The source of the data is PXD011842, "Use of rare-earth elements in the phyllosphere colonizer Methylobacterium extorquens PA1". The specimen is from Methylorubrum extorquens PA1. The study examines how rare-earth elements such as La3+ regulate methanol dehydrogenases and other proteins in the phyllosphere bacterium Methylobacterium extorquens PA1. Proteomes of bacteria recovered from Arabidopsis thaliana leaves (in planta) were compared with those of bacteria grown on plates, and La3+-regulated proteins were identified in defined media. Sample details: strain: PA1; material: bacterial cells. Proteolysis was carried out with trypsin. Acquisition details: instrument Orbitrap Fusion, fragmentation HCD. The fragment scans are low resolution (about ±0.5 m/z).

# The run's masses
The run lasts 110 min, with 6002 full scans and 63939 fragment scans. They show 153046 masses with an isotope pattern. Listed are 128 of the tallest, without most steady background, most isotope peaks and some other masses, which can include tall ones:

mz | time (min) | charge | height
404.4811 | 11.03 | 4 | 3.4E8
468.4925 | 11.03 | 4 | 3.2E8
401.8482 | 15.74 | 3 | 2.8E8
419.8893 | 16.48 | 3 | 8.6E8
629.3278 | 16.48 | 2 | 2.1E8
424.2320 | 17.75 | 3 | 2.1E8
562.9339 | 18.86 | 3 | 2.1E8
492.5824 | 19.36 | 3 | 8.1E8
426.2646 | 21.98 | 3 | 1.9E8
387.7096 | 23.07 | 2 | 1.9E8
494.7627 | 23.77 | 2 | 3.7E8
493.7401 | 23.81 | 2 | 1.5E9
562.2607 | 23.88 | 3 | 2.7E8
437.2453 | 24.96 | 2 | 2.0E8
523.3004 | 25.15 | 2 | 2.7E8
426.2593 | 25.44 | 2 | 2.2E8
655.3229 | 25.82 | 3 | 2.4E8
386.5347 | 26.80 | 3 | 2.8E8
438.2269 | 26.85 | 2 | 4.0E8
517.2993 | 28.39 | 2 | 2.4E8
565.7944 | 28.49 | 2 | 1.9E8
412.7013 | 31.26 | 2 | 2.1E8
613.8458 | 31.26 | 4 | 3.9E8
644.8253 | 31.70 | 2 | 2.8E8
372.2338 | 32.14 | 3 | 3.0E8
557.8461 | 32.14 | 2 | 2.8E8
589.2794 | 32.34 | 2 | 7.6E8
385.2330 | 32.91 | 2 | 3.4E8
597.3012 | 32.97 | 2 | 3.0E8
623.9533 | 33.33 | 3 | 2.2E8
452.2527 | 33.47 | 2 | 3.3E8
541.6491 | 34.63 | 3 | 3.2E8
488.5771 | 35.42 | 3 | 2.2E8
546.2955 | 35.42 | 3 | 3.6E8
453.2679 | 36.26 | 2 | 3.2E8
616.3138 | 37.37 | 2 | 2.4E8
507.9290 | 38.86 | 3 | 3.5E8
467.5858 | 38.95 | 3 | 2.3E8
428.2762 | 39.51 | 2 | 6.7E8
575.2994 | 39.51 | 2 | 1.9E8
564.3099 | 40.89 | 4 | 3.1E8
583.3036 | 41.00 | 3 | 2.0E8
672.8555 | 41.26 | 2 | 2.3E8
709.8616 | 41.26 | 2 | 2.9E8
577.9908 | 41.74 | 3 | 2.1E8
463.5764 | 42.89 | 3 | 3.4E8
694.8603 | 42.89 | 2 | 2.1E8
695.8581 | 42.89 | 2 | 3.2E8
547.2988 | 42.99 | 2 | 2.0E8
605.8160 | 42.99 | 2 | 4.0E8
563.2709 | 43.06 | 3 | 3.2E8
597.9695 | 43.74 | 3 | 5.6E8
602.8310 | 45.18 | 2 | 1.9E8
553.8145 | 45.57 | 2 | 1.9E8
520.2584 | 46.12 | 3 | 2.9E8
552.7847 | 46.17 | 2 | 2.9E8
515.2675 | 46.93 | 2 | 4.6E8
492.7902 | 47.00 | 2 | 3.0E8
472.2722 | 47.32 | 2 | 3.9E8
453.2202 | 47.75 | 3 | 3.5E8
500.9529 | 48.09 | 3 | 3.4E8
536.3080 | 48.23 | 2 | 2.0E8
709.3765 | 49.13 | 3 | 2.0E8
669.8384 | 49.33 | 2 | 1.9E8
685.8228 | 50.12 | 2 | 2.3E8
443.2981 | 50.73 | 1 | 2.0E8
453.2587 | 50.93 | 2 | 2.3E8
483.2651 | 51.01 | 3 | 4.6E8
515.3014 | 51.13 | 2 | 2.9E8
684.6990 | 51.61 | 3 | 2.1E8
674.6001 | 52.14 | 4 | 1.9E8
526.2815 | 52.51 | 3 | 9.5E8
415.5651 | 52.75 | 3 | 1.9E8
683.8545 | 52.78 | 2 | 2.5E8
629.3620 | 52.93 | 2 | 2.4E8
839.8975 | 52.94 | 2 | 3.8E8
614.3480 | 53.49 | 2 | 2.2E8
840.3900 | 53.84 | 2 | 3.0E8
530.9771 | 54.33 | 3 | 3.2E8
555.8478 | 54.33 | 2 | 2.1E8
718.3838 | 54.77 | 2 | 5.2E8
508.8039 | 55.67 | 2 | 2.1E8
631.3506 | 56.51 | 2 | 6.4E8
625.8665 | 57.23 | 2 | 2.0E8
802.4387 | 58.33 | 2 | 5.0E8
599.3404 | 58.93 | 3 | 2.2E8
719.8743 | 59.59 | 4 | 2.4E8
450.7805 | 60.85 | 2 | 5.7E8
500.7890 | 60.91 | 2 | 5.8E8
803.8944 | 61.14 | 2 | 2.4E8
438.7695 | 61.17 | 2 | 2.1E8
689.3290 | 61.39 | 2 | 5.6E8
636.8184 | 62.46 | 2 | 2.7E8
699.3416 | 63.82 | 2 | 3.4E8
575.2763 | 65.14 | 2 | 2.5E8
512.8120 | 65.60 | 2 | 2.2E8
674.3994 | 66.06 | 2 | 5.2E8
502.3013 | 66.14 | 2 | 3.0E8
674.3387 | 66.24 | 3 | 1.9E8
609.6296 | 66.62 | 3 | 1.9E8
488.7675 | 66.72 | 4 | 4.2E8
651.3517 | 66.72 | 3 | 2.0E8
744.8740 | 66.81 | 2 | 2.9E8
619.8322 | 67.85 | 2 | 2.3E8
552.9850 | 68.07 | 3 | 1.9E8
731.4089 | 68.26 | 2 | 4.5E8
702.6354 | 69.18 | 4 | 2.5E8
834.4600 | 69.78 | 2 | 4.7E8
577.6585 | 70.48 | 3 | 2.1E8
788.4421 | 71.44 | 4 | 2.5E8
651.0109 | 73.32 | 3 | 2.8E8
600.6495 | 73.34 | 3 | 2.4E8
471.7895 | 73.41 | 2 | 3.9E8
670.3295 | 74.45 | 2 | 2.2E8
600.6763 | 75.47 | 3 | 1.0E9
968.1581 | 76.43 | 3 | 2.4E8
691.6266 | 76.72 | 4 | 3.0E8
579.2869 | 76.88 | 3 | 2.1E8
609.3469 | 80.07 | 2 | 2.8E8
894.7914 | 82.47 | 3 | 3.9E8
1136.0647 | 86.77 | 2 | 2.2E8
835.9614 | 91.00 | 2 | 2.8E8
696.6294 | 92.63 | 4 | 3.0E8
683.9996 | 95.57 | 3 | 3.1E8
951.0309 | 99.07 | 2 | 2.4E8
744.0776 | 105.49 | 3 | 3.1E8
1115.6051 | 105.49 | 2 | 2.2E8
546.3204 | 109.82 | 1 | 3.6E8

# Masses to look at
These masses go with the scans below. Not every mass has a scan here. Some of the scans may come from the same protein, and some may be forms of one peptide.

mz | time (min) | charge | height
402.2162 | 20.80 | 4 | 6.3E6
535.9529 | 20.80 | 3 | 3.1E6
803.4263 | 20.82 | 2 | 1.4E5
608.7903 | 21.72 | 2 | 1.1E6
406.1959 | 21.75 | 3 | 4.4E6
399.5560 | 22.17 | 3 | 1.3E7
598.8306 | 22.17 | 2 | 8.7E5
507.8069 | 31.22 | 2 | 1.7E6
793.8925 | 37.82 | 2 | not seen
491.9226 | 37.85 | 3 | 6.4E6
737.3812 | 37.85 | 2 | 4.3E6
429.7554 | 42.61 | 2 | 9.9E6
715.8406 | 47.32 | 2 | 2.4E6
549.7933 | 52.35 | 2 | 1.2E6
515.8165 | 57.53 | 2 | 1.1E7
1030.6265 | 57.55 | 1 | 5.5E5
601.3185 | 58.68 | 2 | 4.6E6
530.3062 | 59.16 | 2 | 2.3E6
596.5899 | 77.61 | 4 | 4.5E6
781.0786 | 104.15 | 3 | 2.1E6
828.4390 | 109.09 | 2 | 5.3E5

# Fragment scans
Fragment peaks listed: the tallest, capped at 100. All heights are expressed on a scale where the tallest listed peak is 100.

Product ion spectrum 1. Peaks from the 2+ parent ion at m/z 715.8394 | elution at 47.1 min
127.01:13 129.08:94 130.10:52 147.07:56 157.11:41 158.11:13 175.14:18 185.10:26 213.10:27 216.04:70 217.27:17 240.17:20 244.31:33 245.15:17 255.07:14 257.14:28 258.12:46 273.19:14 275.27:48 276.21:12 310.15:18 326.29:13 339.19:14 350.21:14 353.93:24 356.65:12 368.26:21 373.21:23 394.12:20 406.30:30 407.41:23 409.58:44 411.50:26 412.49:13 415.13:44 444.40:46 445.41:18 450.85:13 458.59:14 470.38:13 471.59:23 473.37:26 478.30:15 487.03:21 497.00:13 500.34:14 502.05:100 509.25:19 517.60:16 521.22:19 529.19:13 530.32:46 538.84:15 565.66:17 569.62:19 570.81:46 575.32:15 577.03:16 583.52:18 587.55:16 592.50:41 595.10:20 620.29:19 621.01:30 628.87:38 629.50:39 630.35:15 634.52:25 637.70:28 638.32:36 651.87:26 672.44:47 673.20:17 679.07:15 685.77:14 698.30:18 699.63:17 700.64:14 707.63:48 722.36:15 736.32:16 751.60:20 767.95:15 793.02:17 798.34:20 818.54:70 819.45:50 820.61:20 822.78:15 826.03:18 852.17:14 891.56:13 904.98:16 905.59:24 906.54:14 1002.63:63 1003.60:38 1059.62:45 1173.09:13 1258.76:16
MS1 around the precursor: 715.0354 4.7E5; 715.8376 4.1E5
Peak labels: a2+ or y1-H2O+ at 129.08; y1+ at 147.07; b2+ at 157.11; b3-H2O+ at 240.17; b3+ at 258.12; y2+ at 275.27; y3+ at 406.30; y8++ at 502.05; b6-NH3+ at 509.25; y9++ at 530.32; y4-NH3+ at 575.32; y10++ at 587.55; y4+ at 592.50; y6+ at 818.54; y7+ at 905.59; y7+ 13C at 906.54; y8+ at 1002.63; y8+ 13C at 1003.60; y9+ at 1059.62
Suggested sequence: GVTNGPSPEWMQK (prob. 99%)

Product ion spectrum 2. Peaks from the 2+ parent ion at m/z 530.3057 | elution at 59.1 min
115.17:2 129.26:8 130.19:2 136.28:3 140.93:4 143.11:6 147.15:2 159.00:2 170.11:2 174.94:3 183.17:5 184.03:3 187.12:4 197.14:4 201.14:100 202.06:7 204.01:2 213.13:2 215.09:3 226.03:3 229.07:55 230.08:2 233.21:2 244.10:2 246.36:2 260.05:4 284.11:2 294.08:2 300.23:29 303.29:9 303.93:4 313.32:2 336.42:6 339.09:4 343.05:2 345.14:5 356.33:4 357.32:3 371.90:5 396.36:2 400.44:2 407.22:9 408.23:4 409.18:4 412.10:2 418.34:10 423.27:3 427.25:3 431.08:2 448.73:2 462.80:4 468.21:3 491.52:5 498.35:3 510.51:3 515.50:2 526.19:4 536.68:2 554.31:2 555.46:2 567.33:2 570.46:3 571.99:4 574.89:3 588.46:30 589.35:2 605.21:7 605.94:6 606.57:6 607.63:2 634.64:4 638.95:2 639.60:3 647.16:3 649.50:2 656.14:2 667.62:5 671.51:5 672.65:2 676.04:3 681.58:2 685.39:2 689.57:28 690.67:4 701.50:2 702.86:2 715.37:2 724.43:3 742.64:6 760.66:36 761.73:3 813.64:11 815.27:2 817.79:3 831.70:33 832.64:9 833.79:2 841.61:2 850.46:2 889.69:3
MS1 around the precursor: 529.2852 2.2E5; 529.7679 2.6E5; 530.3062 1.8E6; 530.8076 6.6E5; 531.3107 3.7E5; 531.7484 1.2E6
Peak labels: a2+ at 201.14; b2+ at 229.07; b3+ at 300.23; y9-H2O++ at 407.22; y4+ at 418.34; y6-H2O+ at 570.46; y6+ at 588.46; y6+ 13C at 589.35; y7+ at 689.57; y7+ 13C at 690.67; y8+ at 760.66; y8+ 13C at 761.73; y9-H2O+ at 813.64; y9+ at 831.70; y9+ 13C at 832.64
Suggested sequence: DLAATGLGTLK (prob. 99%)

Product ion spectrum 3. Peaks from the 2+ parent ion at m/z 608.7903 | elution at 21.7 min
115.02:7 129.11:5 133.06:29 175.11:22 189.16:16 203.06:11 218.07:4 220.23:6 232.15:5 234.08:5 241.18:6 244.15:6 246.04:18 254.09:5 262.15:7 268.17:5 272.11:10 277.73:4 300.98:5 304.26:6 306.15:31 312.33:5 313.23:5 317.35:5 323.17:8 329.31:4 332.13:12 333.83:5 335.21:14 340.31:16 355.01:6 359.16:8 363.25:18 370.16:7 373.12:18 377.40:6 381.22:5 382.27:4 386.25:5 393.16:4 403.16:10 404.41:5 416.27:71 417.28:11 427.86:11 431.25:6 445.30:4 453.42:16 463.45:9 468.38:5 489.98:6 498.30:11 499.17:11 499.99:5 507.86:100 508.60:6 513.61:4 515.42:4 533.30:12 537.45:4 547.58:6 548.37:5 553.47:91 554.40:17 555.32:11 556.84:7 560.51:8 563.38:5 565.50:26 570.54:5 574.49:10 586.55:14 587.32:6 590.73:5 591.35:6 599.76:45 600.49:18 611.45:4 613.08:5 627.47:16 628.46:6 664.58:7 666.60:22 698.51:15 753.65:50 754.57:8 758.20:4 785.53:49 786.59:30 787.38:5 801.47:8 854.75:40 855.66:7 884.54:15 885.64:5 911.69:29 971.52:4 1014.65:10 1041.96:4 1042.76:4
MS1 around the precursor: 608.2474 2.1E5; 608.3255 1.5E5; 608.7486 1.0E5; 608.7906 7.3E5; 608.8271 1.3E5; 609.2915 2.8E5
Peak labels: y1+ or a2+ at 175.11; b2+ at 203.06; y2+ at 246.04; a3+ at 335.21; b3+ at 363.25; y4+ at 416.27; y4+ 13C at 417.28; y8++ at 427.86; y9++ at 507.86; b5-H2O+ at 533.30; y5+ at 553.47; y5+ 13C at 554.40; y10++ at 565.50; p-H2O++ at 599.76; b6+ at 664.58; y6+ at 666.60; y7+ at 753.65; y7+ 13C at 754.57; b7+ at 801.47; y8+ at 854.75; y8+ 13C at 855.66; b9+ at 971.52; y9+ at 1014.65
Suggested sequence: SDC[Carbamidomethyl]TSIHGIAR (prob. 99%)

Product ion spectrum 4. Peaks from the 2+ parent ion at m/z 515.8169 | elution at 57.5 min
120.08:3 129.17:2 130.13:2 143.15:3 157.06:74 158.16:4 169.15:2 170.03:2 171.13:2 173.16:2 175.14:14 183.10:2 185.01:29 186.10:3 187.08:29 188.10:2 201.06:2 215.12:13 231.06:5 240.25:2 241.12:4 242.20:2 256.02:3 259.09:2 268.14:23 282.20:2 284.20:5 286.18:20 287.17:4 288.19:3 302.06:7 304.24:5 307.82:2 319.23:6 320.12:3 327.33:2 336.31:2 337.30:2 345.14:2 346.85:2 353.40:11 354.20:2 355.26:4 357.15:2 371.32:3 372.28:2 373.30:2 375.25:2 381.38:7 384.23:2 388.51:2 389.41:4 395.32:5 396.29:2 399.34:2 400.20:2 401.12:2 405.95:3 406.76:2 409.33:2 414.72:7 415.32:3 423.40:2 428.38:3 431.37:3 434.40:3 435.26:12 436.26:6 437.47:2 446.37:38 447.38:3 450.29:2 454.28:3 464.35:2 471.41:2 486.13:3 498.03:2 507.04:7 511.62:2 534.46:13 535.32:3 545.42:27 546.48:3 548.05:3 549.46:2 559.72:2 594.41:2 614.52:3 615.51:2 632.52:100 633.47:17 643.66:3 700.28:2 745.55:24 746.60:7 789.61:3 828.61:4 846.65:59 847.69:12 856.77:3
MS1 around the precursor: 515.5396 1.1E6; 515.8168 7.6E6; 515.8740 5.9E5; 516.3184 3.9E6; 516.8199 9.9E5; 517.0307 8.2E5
Peak labels: a2+ at 157.06; y1+ at 175.14; b2+ at 185.01; b3-H2O+ at 268.14; b3+ at 286.18; b4-H2O+ at 381.38; y3+ at 389.41; b4+ at 399.34; y4-H2O+ at 428.38; y4+ at 446.37; y4+ 13C at 447.38; y5+ at 545.42; y5+ 13C at 546.48; y6+ at 632.52; y6+ 13C at 633.47; y7+ at 745.55; y7+ 13C at 746.60; y8+ at 846.65; y8+ 13C at 847.69
Suggested sequence: AITLSVGTIR (prob. 99%)

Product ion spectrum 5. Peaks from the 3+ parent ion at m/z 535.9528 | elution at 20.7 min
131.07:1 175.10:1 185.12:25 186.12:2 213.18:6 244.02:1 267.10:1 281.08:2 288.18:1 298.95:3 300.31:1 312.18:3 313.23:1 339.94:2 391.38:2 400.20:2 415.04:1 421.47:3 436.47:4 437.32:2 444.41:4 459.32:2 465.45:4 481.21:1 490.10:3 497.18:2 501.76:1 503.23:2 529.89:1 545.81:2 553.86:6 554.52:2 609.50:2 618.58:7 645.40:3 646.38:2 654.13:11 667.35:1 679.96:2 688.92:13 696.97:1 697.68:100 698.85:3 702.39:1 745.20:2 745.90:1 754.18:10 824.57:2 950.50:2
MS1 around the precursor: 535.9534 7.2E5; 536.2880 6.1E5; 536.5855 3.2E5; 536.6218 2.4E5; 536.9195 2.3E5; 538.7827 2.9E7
Peak labels: a2+ at 185.12; b2+ at 213.18; y7++ at 421.47; y11+++ at 436.47; y3+ at 444.41; y12+++ at 465.45; y8++ at 490.10; y9++ at 553.86; y10++ at 618.58; y11++ at 654.13; y12++ at 697.68; y13++ at 754.18
Suggested sequence: VISAEQHPNADRLR (prob. 99%)

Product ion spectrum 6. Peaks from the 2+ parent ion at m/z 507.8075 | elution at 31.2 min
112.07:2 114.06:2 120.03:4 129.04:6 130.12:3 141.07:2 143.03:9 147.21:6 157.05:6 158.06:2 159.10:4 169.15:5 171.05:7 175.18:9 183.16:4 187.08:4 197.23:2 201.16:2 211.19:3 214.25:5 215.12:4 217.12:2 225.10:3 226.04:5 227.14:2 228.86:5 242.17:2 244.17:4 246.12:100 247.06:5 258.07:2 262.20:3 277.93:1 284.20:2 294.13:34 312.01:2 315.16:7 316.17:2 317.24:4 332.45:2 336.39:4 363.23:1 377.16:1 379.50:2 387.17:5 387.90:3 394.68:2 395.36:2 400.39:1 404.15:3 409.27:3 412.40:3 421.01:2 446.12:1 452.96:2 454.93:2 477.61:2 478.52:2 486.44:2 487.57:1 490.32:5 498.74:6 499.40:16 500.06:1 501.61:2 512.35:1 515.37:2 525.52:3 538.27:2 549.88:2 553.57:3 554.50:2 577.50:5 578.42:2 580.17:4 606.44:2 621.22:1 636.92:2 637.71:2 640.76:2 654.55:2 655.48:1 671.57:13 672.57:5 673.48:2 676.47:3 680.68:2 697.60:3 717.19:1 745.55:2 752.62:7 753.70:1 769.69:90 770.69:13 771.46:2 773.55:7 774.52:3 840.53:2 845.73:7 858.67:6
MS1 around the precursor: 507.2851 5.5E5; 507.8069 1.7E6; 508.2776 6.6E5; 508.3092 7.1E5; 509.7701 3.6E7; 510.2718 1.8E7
Peak labels: y1+ at 175.18; y2+ at 246.12; b5+ at 553.57; b5+ 13C at 554.50; y6-NH3+ at 671.57; y6-NH3+ 13C at 672.57; y7+ at 745.55; b7+ at 769.69; b7+ 13C at 770.69; y8+ at 858.67
Suggested sequence: RLGIITDAR (prob. 35%); or other (prob. 65%)

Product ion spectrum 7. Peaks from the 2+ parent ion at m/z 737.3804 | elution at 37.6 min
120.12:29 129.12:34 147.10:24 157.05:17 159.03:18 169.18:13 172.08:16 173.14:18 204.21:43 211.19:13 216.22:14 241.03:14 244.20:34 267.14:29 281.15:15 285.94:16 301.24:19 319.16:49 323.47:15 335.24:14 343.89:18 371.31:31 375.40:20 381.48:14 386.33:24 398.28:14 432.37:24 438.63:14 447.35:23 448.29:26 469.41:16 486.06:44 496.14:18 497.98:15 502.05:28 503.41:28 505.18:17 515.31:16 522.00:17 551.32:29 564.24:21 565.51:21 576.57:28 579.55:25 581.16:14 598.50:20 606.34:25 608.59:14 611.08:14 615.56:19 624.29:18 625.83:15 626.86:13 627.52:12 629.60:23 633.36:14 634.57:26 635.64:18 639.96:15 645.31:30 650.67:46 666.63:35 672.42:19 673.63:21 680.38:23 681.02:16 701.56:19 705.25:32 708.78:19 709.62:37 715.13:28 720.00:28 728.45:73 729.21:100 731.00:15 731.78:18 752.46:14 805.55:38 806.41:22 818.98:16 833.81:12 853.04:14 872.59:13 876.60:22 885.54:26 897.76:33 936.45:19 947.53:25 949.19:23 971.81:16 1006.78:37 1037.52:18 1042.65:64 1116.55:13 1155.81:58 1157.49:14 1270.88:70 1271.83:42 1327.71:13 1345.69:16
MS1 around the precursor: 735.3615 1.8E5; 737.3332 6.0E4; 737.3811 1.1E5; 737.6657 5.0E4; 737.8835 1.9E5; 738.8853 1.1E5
Peak labels: a1+ at 129.12; y1+ at 147.10; y2+ at 204.21; b2-NH3+ at 211.19; y3-H2O+ at 301.24; y3+ at 319.16; y4+ at 432.37; b4-NH3+ at 469.41; y5+ at 503.41; a5+ at 515.31; b6+ at 672.42; p-H2O++ at 728.45; b8+ at 872.59; b10+ at 1042.65; b11+ at 1155.81; b12+ at 1270.88; b12+ 13C at 1271.83; b13+ at 1327.71
Suggested sequence: RAEEGESLVALDGK (prob. 99%)

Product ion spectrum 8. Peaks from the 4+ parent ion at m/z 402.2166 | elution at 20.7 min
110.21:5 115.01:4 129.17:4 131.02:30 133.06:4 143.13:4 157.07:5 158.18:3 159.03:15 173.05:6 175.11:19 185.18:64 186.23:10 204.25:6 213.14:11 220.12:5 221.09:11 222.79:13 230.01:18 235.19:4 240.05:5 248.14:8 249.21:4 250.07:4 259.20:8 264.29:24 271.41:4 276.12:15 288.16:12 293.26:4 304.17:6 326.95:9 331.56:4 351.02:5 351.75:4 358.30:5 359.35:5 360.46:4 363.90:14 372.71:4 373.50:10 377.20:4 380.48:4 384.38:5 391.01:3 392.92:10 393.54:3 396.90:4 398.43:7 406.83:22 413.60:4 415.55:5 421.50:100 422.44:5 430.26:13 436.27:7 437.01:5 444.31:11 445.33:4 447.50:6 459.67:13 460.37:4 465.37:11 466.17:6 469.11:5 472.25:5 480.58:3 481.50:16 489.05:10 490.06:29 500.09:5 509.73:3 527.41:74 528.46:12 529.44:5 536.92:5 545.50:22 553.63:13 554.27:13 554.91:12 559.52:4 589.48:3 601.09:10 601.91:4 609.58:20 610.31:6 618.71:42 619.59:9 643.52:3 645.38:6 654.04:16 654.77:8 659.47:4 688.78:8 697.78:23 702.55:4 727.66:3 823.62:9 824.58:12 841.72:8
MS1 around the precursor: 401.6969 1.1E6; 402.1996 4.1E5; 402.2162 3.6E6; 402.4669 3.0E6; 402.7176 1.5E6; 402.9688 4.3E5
The same neutral mass as scan 5, at another charge and at about the same time. Recurring here: that scan's y3+, y7++, y8++, y9++, y10++, y11++, y12++ and y12+++.
Peak labels: immonium H at 110.21; y1+ at 175.11; a2+ at 185.18; b2+ at 213.14; y3++ at 222.79; y2+ at 288.16; y7++ at 421.50; y3+ at 444.31; y3+ 13C at 445.33; y12+++ at 465.37; b9++ at 489.05; y8++ at 490.06; y9++ at 554.27; y10++ at 618.71; y11++ at 654.04; y12++ at 697.78
Suggested sequence: VISAEQHPNADRLR (prob. 99%)

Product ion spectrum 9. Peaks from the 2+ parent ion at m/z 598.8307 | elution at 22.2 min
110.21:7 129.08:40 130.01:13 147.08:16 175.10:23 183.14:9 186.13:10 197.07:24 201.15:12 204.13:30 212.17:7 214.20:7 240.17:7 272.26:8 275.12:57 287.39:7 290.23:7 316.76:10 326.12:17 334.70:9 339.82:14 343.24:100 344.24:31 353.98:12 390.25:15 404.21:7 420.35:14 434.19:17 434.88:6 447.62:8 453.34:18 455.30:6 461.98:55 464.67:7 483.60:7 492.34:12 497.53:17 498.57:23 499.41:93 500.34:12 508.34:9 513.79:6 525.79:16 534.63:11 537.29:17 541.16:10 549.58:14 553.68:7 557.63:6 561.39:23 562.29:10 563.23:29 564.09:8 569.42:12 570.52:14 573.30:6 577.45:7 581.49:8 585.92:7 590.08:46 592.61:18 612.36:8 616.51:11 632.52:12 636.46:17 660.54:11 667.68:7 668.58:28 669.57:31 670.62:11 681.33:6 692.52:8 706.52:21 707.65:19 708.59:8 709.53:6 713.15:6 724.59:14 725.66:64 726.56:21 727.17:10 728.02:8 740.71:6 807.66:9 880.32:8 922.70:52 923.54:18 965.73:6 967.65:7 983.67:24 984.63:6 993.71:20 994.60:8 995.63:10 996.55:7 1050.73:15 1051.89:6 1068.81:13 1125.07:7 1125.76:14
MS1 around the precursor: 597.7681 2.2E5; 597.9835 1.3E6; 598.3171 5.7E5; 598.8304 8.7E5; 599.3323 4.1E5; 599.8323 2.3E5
Peak labels: immonium H at 110.21; y1-H2O+ at 129.08; y1+ at 147.08; a2+ or y2-H2O+ at 186.13; b2-NH3+ at 197.07; y2+ at 204.13; b2+ at 214.20; y3+ at 275.12; y4+ at 390.25; b8++ at 461.98; y9++ at 492.34; y5+ at 537.29; b5+ at 561.39; b5+ 13C at 562.29; y10++ at 570.52; p-H2O++ at 590.08; y6+ at 636.46; b6+ at 660.54; b7+ at 807.66; b8+ at 922.70; b8+ 13C at 923.54; y9+ at 983.67; y9+ 13C at 984.63; b9+ at 993.71; b9+ 13C at 994.60; b10+ at 1050.73; b10+ 13C at 1051.89
Suggested sequence: GRPLHVFDAGK (prob. 99%)

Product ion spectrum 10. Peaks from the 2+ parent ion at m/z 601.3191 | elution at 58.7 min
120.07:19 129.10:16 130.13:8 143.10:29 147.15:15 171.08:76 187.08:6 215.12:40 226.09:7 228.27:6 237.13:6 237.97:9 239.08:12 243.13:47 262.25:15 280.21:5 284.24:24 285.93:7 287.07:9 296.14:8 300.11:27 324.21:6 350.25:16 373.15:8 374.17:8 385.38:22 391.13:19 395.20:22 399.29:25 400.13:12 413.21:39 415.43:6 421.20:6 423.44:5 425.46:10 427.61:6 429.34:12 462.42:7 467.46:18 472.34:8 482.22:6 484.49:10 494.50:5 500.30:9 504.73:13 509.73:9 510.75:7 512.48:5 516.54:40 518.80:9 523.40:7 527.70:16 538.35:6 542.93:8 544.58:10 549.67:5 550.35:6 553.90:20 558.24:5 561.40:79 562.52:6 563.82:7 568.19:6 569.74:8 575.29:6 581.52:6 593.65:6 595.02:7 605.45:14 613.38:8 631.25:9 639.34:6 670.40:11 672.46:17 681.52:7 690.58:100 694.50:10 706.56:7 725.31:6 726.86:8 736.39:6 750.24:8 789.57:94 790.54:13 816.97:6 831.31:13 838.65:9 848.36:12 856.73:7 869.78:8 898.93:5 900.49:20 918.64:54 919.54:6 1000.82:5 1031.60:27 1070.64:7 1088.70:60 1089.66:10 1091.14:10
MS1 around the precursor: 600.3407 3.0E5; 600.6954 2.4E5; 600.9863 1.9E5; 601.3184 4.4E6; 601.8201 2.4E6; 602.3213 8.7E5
Peak labels: y1-H2O+ at 129.10; a2+ at 143.10; y1+ at 147.15; b2+ at 171.08; y2+ at 262.25; b3+ at 284.24; y3-NH3+ at 374.17; a4+ at 385.38; y3+ at 391.13; b4-H2O+ or y7++ at 395.20; b4+ at 413.21; b5-H2O+ at 494.50; b5+ at 512.48; y9++ at 516.54; y5+ at 561.40; y5+ 13C at 562.52; y6-H2O+ at 672.46; y6+ at 690.58; y7+ at 789.57; y7+ 13C at 790.54; y8-H2O+ at 900.49; y8+ at 918.64; y8+ 13C at 919.54; y9+ at 1031.60; y10-H2O+ at 1070.64; y10+ at 1088.70; y10+ 13C at 1089.66
Suggested sequence: IGLEVEGIEDK (prob. 50%); or IGLEVEGLEDK (prob. 50%)
The sequence fits with Ile and with Leu.

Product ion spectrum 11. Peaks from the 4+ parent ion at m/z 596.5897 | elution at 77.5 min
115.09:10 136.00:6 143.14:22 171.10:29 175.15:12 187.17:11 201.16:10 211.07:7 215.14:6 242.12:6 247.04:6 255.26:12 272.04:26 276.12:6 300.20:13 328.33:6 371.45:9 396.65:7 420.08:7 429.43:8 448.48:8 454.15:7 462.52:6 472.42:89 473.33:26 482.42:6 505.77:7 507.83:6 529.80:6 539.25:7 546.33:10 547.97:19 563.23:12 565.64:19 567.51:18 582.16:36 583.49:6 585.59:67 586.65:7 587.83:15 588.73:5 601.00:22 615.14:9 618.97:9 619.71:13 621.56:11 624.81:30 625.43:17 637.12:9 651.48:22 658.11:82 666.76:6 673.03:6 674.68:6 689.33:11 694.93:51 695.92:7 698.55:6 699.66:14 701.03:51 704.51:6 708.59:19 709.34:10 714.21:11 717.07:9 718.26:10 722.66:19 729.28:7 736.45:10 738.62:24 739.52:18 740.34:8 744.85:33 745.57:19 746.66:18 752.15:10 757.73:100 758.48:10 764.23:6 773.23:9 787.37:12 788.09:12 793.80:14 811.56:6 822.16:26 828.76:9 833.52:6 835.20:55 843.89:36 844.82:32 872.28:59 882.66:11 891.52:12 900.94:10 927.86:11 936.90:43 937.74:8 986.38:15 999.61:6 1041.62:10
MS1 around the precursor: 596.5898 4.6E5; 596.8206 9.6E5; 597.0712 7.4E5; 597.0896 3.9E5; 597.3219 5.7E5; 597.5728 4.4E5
Peak labels: immonium Y at 136.00; a2+ at 143.14; b2+ at 171.10; y1+ at 175.15; y9++ at 529.80; y11++ at 601.00; y5+ at 621.56; y17+++ at 624.81; y18+++ at 658.11; b7+ at 698.55; y19+++ at 701.03; y6+ at 718.26; y13++ at 722.66; y20+++ at 738.62; y21+++ at 757.73; b8+ at 811.56; b16++ at 833.52; y15++ at 843.89; y16++ at 872.28; y17++ at 936.90; y18++ at 986.38; y9-NH3+ or y19-H2O++ at 1041.62
Suggested sequence: IGLEVEGIEDKAAALRPYVIAR (prob. 50%); or IGLEVEGLEDKAAALRPYVIAR (prob. 50%)
The sequence fits with Ile and with Leu.

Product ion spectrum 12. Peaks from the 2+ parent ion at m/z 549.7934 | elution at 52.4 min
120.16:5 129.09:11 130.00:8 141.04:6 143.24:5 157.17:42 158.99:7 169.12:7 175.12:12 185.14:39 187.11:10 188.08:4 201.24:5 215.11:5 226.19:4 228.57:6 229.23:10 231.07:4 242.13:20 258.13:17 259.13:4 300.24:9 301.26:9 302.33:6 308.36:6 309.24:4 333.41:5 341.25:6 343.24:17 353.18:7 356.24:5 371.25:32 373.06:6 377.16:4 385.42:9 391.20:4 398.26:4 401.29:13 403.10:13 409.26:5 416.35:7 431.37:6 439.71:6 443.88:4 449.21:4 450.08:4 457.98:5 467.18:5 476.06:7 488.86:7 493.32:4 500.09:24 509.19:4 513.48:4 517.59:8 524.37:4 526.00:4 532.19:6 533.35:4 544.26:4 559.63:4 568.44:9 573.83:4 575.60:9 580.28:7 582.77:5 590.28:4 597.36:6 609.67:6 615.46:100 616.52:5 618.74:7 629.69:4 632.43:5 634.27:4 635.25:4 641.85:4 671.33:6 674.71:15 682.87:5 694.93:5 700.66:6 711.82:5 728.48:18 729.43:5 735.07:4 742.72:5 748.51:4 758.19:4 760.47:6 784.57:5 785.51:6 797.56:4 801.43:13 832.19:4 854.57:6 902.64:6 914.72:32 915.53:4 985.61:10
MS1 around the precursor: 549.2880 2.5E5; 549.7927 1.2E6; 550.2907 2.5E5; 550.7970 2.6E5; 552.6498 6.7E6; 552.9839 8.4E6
Peak labels: a2+ or y1-H2O+ at 157.17; y1+ at 175.12; b2+ at 185.14; b3+ at 242.13; a4+ at 343.24; b4-H2O+ at 353.18; b4+ at 371.25; y3+ at 403.10; y5-H2O+ at 597.36; y5+ at 615.46; y5+ 13C at 616.52; y6+ at 728.48; y6+ 13C at 729.43; y8+ at 914.72; y8+ 13C at 915.53; y9+ at 985.61
Suggested sequence: IAGEIPDLDR (prob. 99%)

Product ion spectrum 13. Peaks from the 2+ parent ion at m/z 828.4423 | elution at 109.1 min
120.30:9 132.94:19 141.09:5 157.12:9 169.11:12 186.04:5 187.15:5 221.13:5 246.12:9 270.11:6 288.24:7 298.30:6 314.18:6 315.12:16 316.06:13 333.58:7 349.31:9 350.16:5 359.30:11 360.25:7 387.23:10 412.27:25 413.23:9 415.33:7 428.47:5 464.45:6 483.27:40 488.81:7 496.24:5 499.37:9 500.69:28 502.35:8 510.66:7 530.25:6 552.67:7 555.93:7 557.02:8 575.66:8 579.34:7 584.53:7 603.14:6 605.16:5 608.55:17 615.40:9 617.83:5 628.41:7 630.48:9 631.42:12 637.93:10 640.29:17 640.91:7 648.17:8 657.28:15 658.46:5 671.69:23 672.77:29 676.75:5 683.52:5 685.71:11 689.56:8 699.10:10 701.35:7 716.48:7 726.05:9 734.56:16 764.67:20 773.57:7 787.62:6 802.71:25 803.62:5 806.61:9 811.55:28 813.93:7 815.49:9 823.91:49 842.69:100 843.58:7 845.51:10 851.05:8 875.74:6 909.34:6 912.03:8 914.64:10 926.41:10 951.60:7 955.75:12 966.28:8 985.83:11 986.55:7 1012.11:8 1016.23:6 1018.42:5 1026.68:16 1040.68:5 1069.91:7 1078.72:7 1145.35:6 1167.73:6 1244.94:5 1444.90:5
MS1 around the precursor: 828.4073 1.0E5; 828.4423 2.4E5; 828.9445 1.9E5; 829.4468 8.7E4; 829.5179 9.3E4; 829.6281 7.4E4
Peak labels: immonium F at 120.30; y1-H2O+ at 157.12; b3+ at 315.12; b4+ at 412.27; b4+ 13C at 413.23; b5+ at 483.27; b6+ at 630.48; y13++ at 671.69; b7-H2O+ at 683.52; b7+ at 701.35; y8+ at 842.69; y8+ 13C at 843.58; y9+ at 955.75; y10+ at 1026.68; y12+ at 1244.94
Suggested sequence: [Carbamyl]-GVDPAFALPGLDLATR (prob. 40%); or other (prob. 60%)

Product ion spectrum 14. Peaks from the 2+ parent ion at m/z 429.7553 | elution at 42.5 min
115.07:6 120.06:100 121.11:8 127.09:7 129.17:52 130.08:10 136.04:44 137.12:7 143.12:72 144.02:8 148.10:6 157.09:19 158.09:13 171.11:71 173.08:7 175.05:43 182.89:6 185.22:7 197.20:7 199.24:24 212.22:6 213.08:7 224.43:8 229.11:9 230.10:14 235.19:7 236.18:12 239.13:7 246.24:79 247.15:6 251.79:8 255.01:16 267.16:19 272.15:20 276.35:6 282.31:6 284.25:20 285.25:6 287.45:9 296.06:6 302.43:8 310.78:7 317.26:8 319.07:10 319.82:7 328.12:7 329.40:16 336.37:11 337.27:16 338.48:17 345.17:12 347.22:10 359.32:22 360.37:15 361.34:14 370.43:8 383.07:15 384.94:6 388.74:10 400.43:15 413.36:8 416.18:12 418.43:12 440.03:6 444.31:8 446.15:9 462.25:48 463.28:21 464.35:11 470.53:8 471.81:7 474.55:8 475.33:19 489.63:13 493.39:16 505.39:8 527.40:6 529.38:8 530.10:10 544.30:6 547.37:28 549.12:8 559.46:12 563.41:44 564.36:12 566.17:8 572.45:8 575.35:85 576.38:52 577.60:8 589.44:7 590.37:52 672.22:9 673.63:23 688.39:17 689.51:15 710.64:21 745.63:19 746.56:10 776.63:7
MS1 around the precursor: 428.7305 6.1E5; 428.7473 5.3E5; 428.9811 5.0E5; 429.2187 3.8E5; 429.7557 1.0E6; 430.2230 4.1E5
Peak labels: a2+ at 143.12; y1-H2O+ at 157.09; b2+ at 171.11; y1+ at 175.05; y2-NH3+ at 229.11; y2+ at 246.24; b3+ at 284.25; y4+ at 462.25; y5+ at 575.35; y6+ at 688.39
Suggested sequence: LGIITDAR (prob. 99%)

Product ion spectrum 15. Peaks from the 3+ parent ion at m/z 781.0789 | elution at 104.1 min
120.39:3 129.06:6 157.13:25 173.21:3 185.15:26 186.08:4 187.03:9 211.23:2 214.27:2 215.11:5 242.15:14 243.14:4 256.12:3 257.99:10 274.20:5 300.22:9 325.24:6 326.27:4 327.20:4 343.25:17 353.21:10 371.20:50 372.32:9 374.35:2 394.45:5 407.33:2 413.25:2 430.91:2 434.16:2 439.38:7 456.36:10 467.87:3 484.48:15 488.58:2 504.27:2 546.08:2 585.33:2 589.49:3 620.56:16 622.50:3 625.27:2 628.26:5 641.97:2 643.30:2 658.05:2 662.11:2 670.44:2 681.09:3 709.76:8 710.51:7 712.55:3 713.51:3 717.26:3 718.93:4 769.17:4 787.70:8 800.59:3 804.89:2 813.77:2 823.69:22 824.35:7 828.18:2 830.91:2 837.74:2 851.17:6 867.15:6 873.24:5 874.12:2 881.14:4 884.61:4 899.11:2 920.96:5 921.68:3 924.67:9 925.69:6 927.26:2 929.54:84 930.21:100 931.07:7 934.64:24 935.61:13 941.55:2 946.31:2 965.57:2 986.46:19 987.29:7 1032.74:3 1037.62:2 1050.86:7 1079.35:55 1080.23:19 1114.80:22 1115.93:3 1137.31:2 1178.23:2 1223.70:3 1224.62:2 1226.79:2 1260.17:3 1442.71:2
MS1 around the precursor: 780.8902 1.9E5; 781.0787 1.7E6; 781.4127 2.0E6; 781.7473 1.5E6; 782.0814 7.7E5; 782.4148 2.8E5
Relative to scan 12, the neutral mass is about 1242.64 Da heavier. The peaks in common include scan 12's b2+, b3+ and b4+.
Peak labels: a2+ or y1-H2O+ at 157.13; b2+ at 185.15; a3+ at 214.27; b3+ at 242.15; y2+ at 274.20; a4+ at 343.25; b4-H2O+ at 353.21; b4+ at 371.20; b4+ 13C at 372.32; a5+ at 456.36; b5+ at 484.48; y4+ at 504.27; y13++ at 823.69; y14++ at 881.14; b9+ at 924.67; b9+ 13C at 925.69; y15++ at 929.54; y7+ at 934.64; y7+ 13C at 935.61; y16++ at 986.46; y17++ at 1050.86; y18++ at 1079.35; y19++ at 1114.80
Suggested sequence: IAGEIPDLDRVIDFPWTEVR (prob. 99%)

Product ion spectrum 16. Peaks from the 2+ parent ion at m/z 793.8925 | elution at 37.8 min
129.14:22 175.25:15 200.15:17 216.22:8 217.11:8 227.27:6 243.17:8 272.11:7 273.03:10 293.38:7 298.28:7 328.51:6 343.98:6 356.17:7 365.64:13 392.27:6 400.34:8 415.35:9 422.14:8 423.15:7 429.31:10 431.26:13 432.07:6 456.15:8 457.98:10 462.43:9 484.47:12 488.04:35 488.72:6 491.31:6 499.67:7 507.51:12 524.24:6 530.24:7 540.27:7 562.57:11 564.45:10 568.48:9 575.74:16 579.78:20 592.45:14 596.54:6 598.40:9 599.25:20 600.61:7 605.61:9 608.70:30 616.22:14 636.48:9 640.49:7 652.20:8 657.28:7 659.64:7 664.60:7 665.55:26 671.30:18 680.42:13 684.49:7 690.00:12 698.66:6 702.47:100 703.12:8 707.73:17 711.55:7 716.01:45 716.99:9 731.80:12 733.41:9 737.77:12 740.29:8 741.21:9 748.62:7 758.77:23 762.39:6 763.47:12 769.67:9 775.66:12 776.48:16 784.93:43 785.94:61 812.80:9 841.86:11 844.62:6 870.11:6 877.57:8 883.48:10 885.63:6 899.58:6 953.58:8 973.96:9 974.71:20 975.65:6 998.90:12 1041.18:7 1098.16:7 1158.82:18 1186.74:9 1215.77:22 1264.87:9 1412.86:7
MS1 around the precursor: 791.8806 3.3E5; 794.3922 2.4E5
Relative to scan 1, this peptide measures about 156.11 Da heavier. Shifted by that mass: scan 1's y2+ to 431.26 (y3+ here), y3+ to 562.57 (y4+ here), y4+ to 748.62 (y5+ here), y6+ to 974.71 (y7+ here), y8+ to 1158.82 (y9+ here).
Peak labels: a2+ at 129.14; y1+ at 175.25; b5+ at 429.31; y3+ at 431.26; y7++ at 488.04; y4+ at 562.57; b7-NH3+ at 596.54; y10++ at 608.70; y11++ at 665.55; y12++ at 716.01; y5+ at 748.62; p-H2O++ at 784.93; y6+ at 877.57; y7+ at 974.71; y7+ 13C at 975.65; y9+ at 1158.82; y10+ at 1215.77
Suggested sequence: GVTNGPSPEWMQKR (prob. 99%)

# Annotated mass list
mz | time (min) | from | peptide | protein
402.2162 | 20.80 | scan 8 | VISAEQHPNADRLR | pheT
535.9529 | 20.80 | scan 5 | VISAEQHPNADRLR | pheT
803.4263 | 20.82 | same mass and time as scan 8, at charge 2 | VISAEQHPNADRLR | pheT
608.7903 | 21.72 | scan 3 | SDC[Carbamidomethyl]TSIHGIAR | pheT
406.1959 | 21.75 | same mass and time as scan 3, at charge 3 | SDC[Carbamidomethyl]TSIHGIAR | pheT
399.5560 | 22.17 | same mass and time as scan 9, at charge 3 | GRPLHVFDAGK | a variant or close relative of pheT
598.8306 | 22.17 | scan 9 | GRPLHVFDAGK | a variant or close relative of pheT
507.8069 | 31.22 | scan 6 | RLGIITDAR (only a guess) | pheT, if the peptide is right
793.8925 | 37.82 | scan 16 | GVTNGPSPEWMQKR | pheT
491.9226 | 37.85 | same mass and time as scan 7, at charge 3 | RAEEGESLVALDGK | pheT
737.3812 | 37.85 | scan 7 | RAEEGESLVALDGK | pheT
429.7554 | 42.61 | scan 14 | LGIITDAR | pheT
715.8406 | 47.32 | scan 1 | GVTNGPSPEWMQK | pheT
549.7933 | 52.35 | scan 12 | IAGEIPDLDR | pheT
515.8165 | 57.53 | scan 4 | AITLSVGTIR | pheT
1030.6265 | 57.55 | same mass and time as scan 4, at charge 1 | AITLSVGTIR | pheT
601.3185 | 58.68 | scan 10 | IGLEVEGIEDK (I or L uncertain) | pheT
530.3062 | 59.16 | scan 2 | DLAATGLGTLK | pheT
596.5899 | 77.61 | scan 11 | IGLEVEGIEDKAAALRPYVIAR (I or L uncertain) | pheT
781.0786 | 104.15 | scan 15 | IAGEIPDLDRVIDFPWTEVR | pheT
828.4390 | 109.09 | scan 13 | [Carbamyl]-GVDPAFALPGLDLATR (only a guess) | a variant or close relative of pheT, if the peptide is right

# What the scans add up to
- Scans 1, 2, 3, 4, 5, 7, 8, 9, 10, 11, 12, 14, 15 and 16: 13 peptides of Phenylalanine--tRNA ligase beta subunit (pheT, A0AAX3WMI9, Methylorubrum extorquens) or of its close relatives. Scans 6 and 13 may belong here too.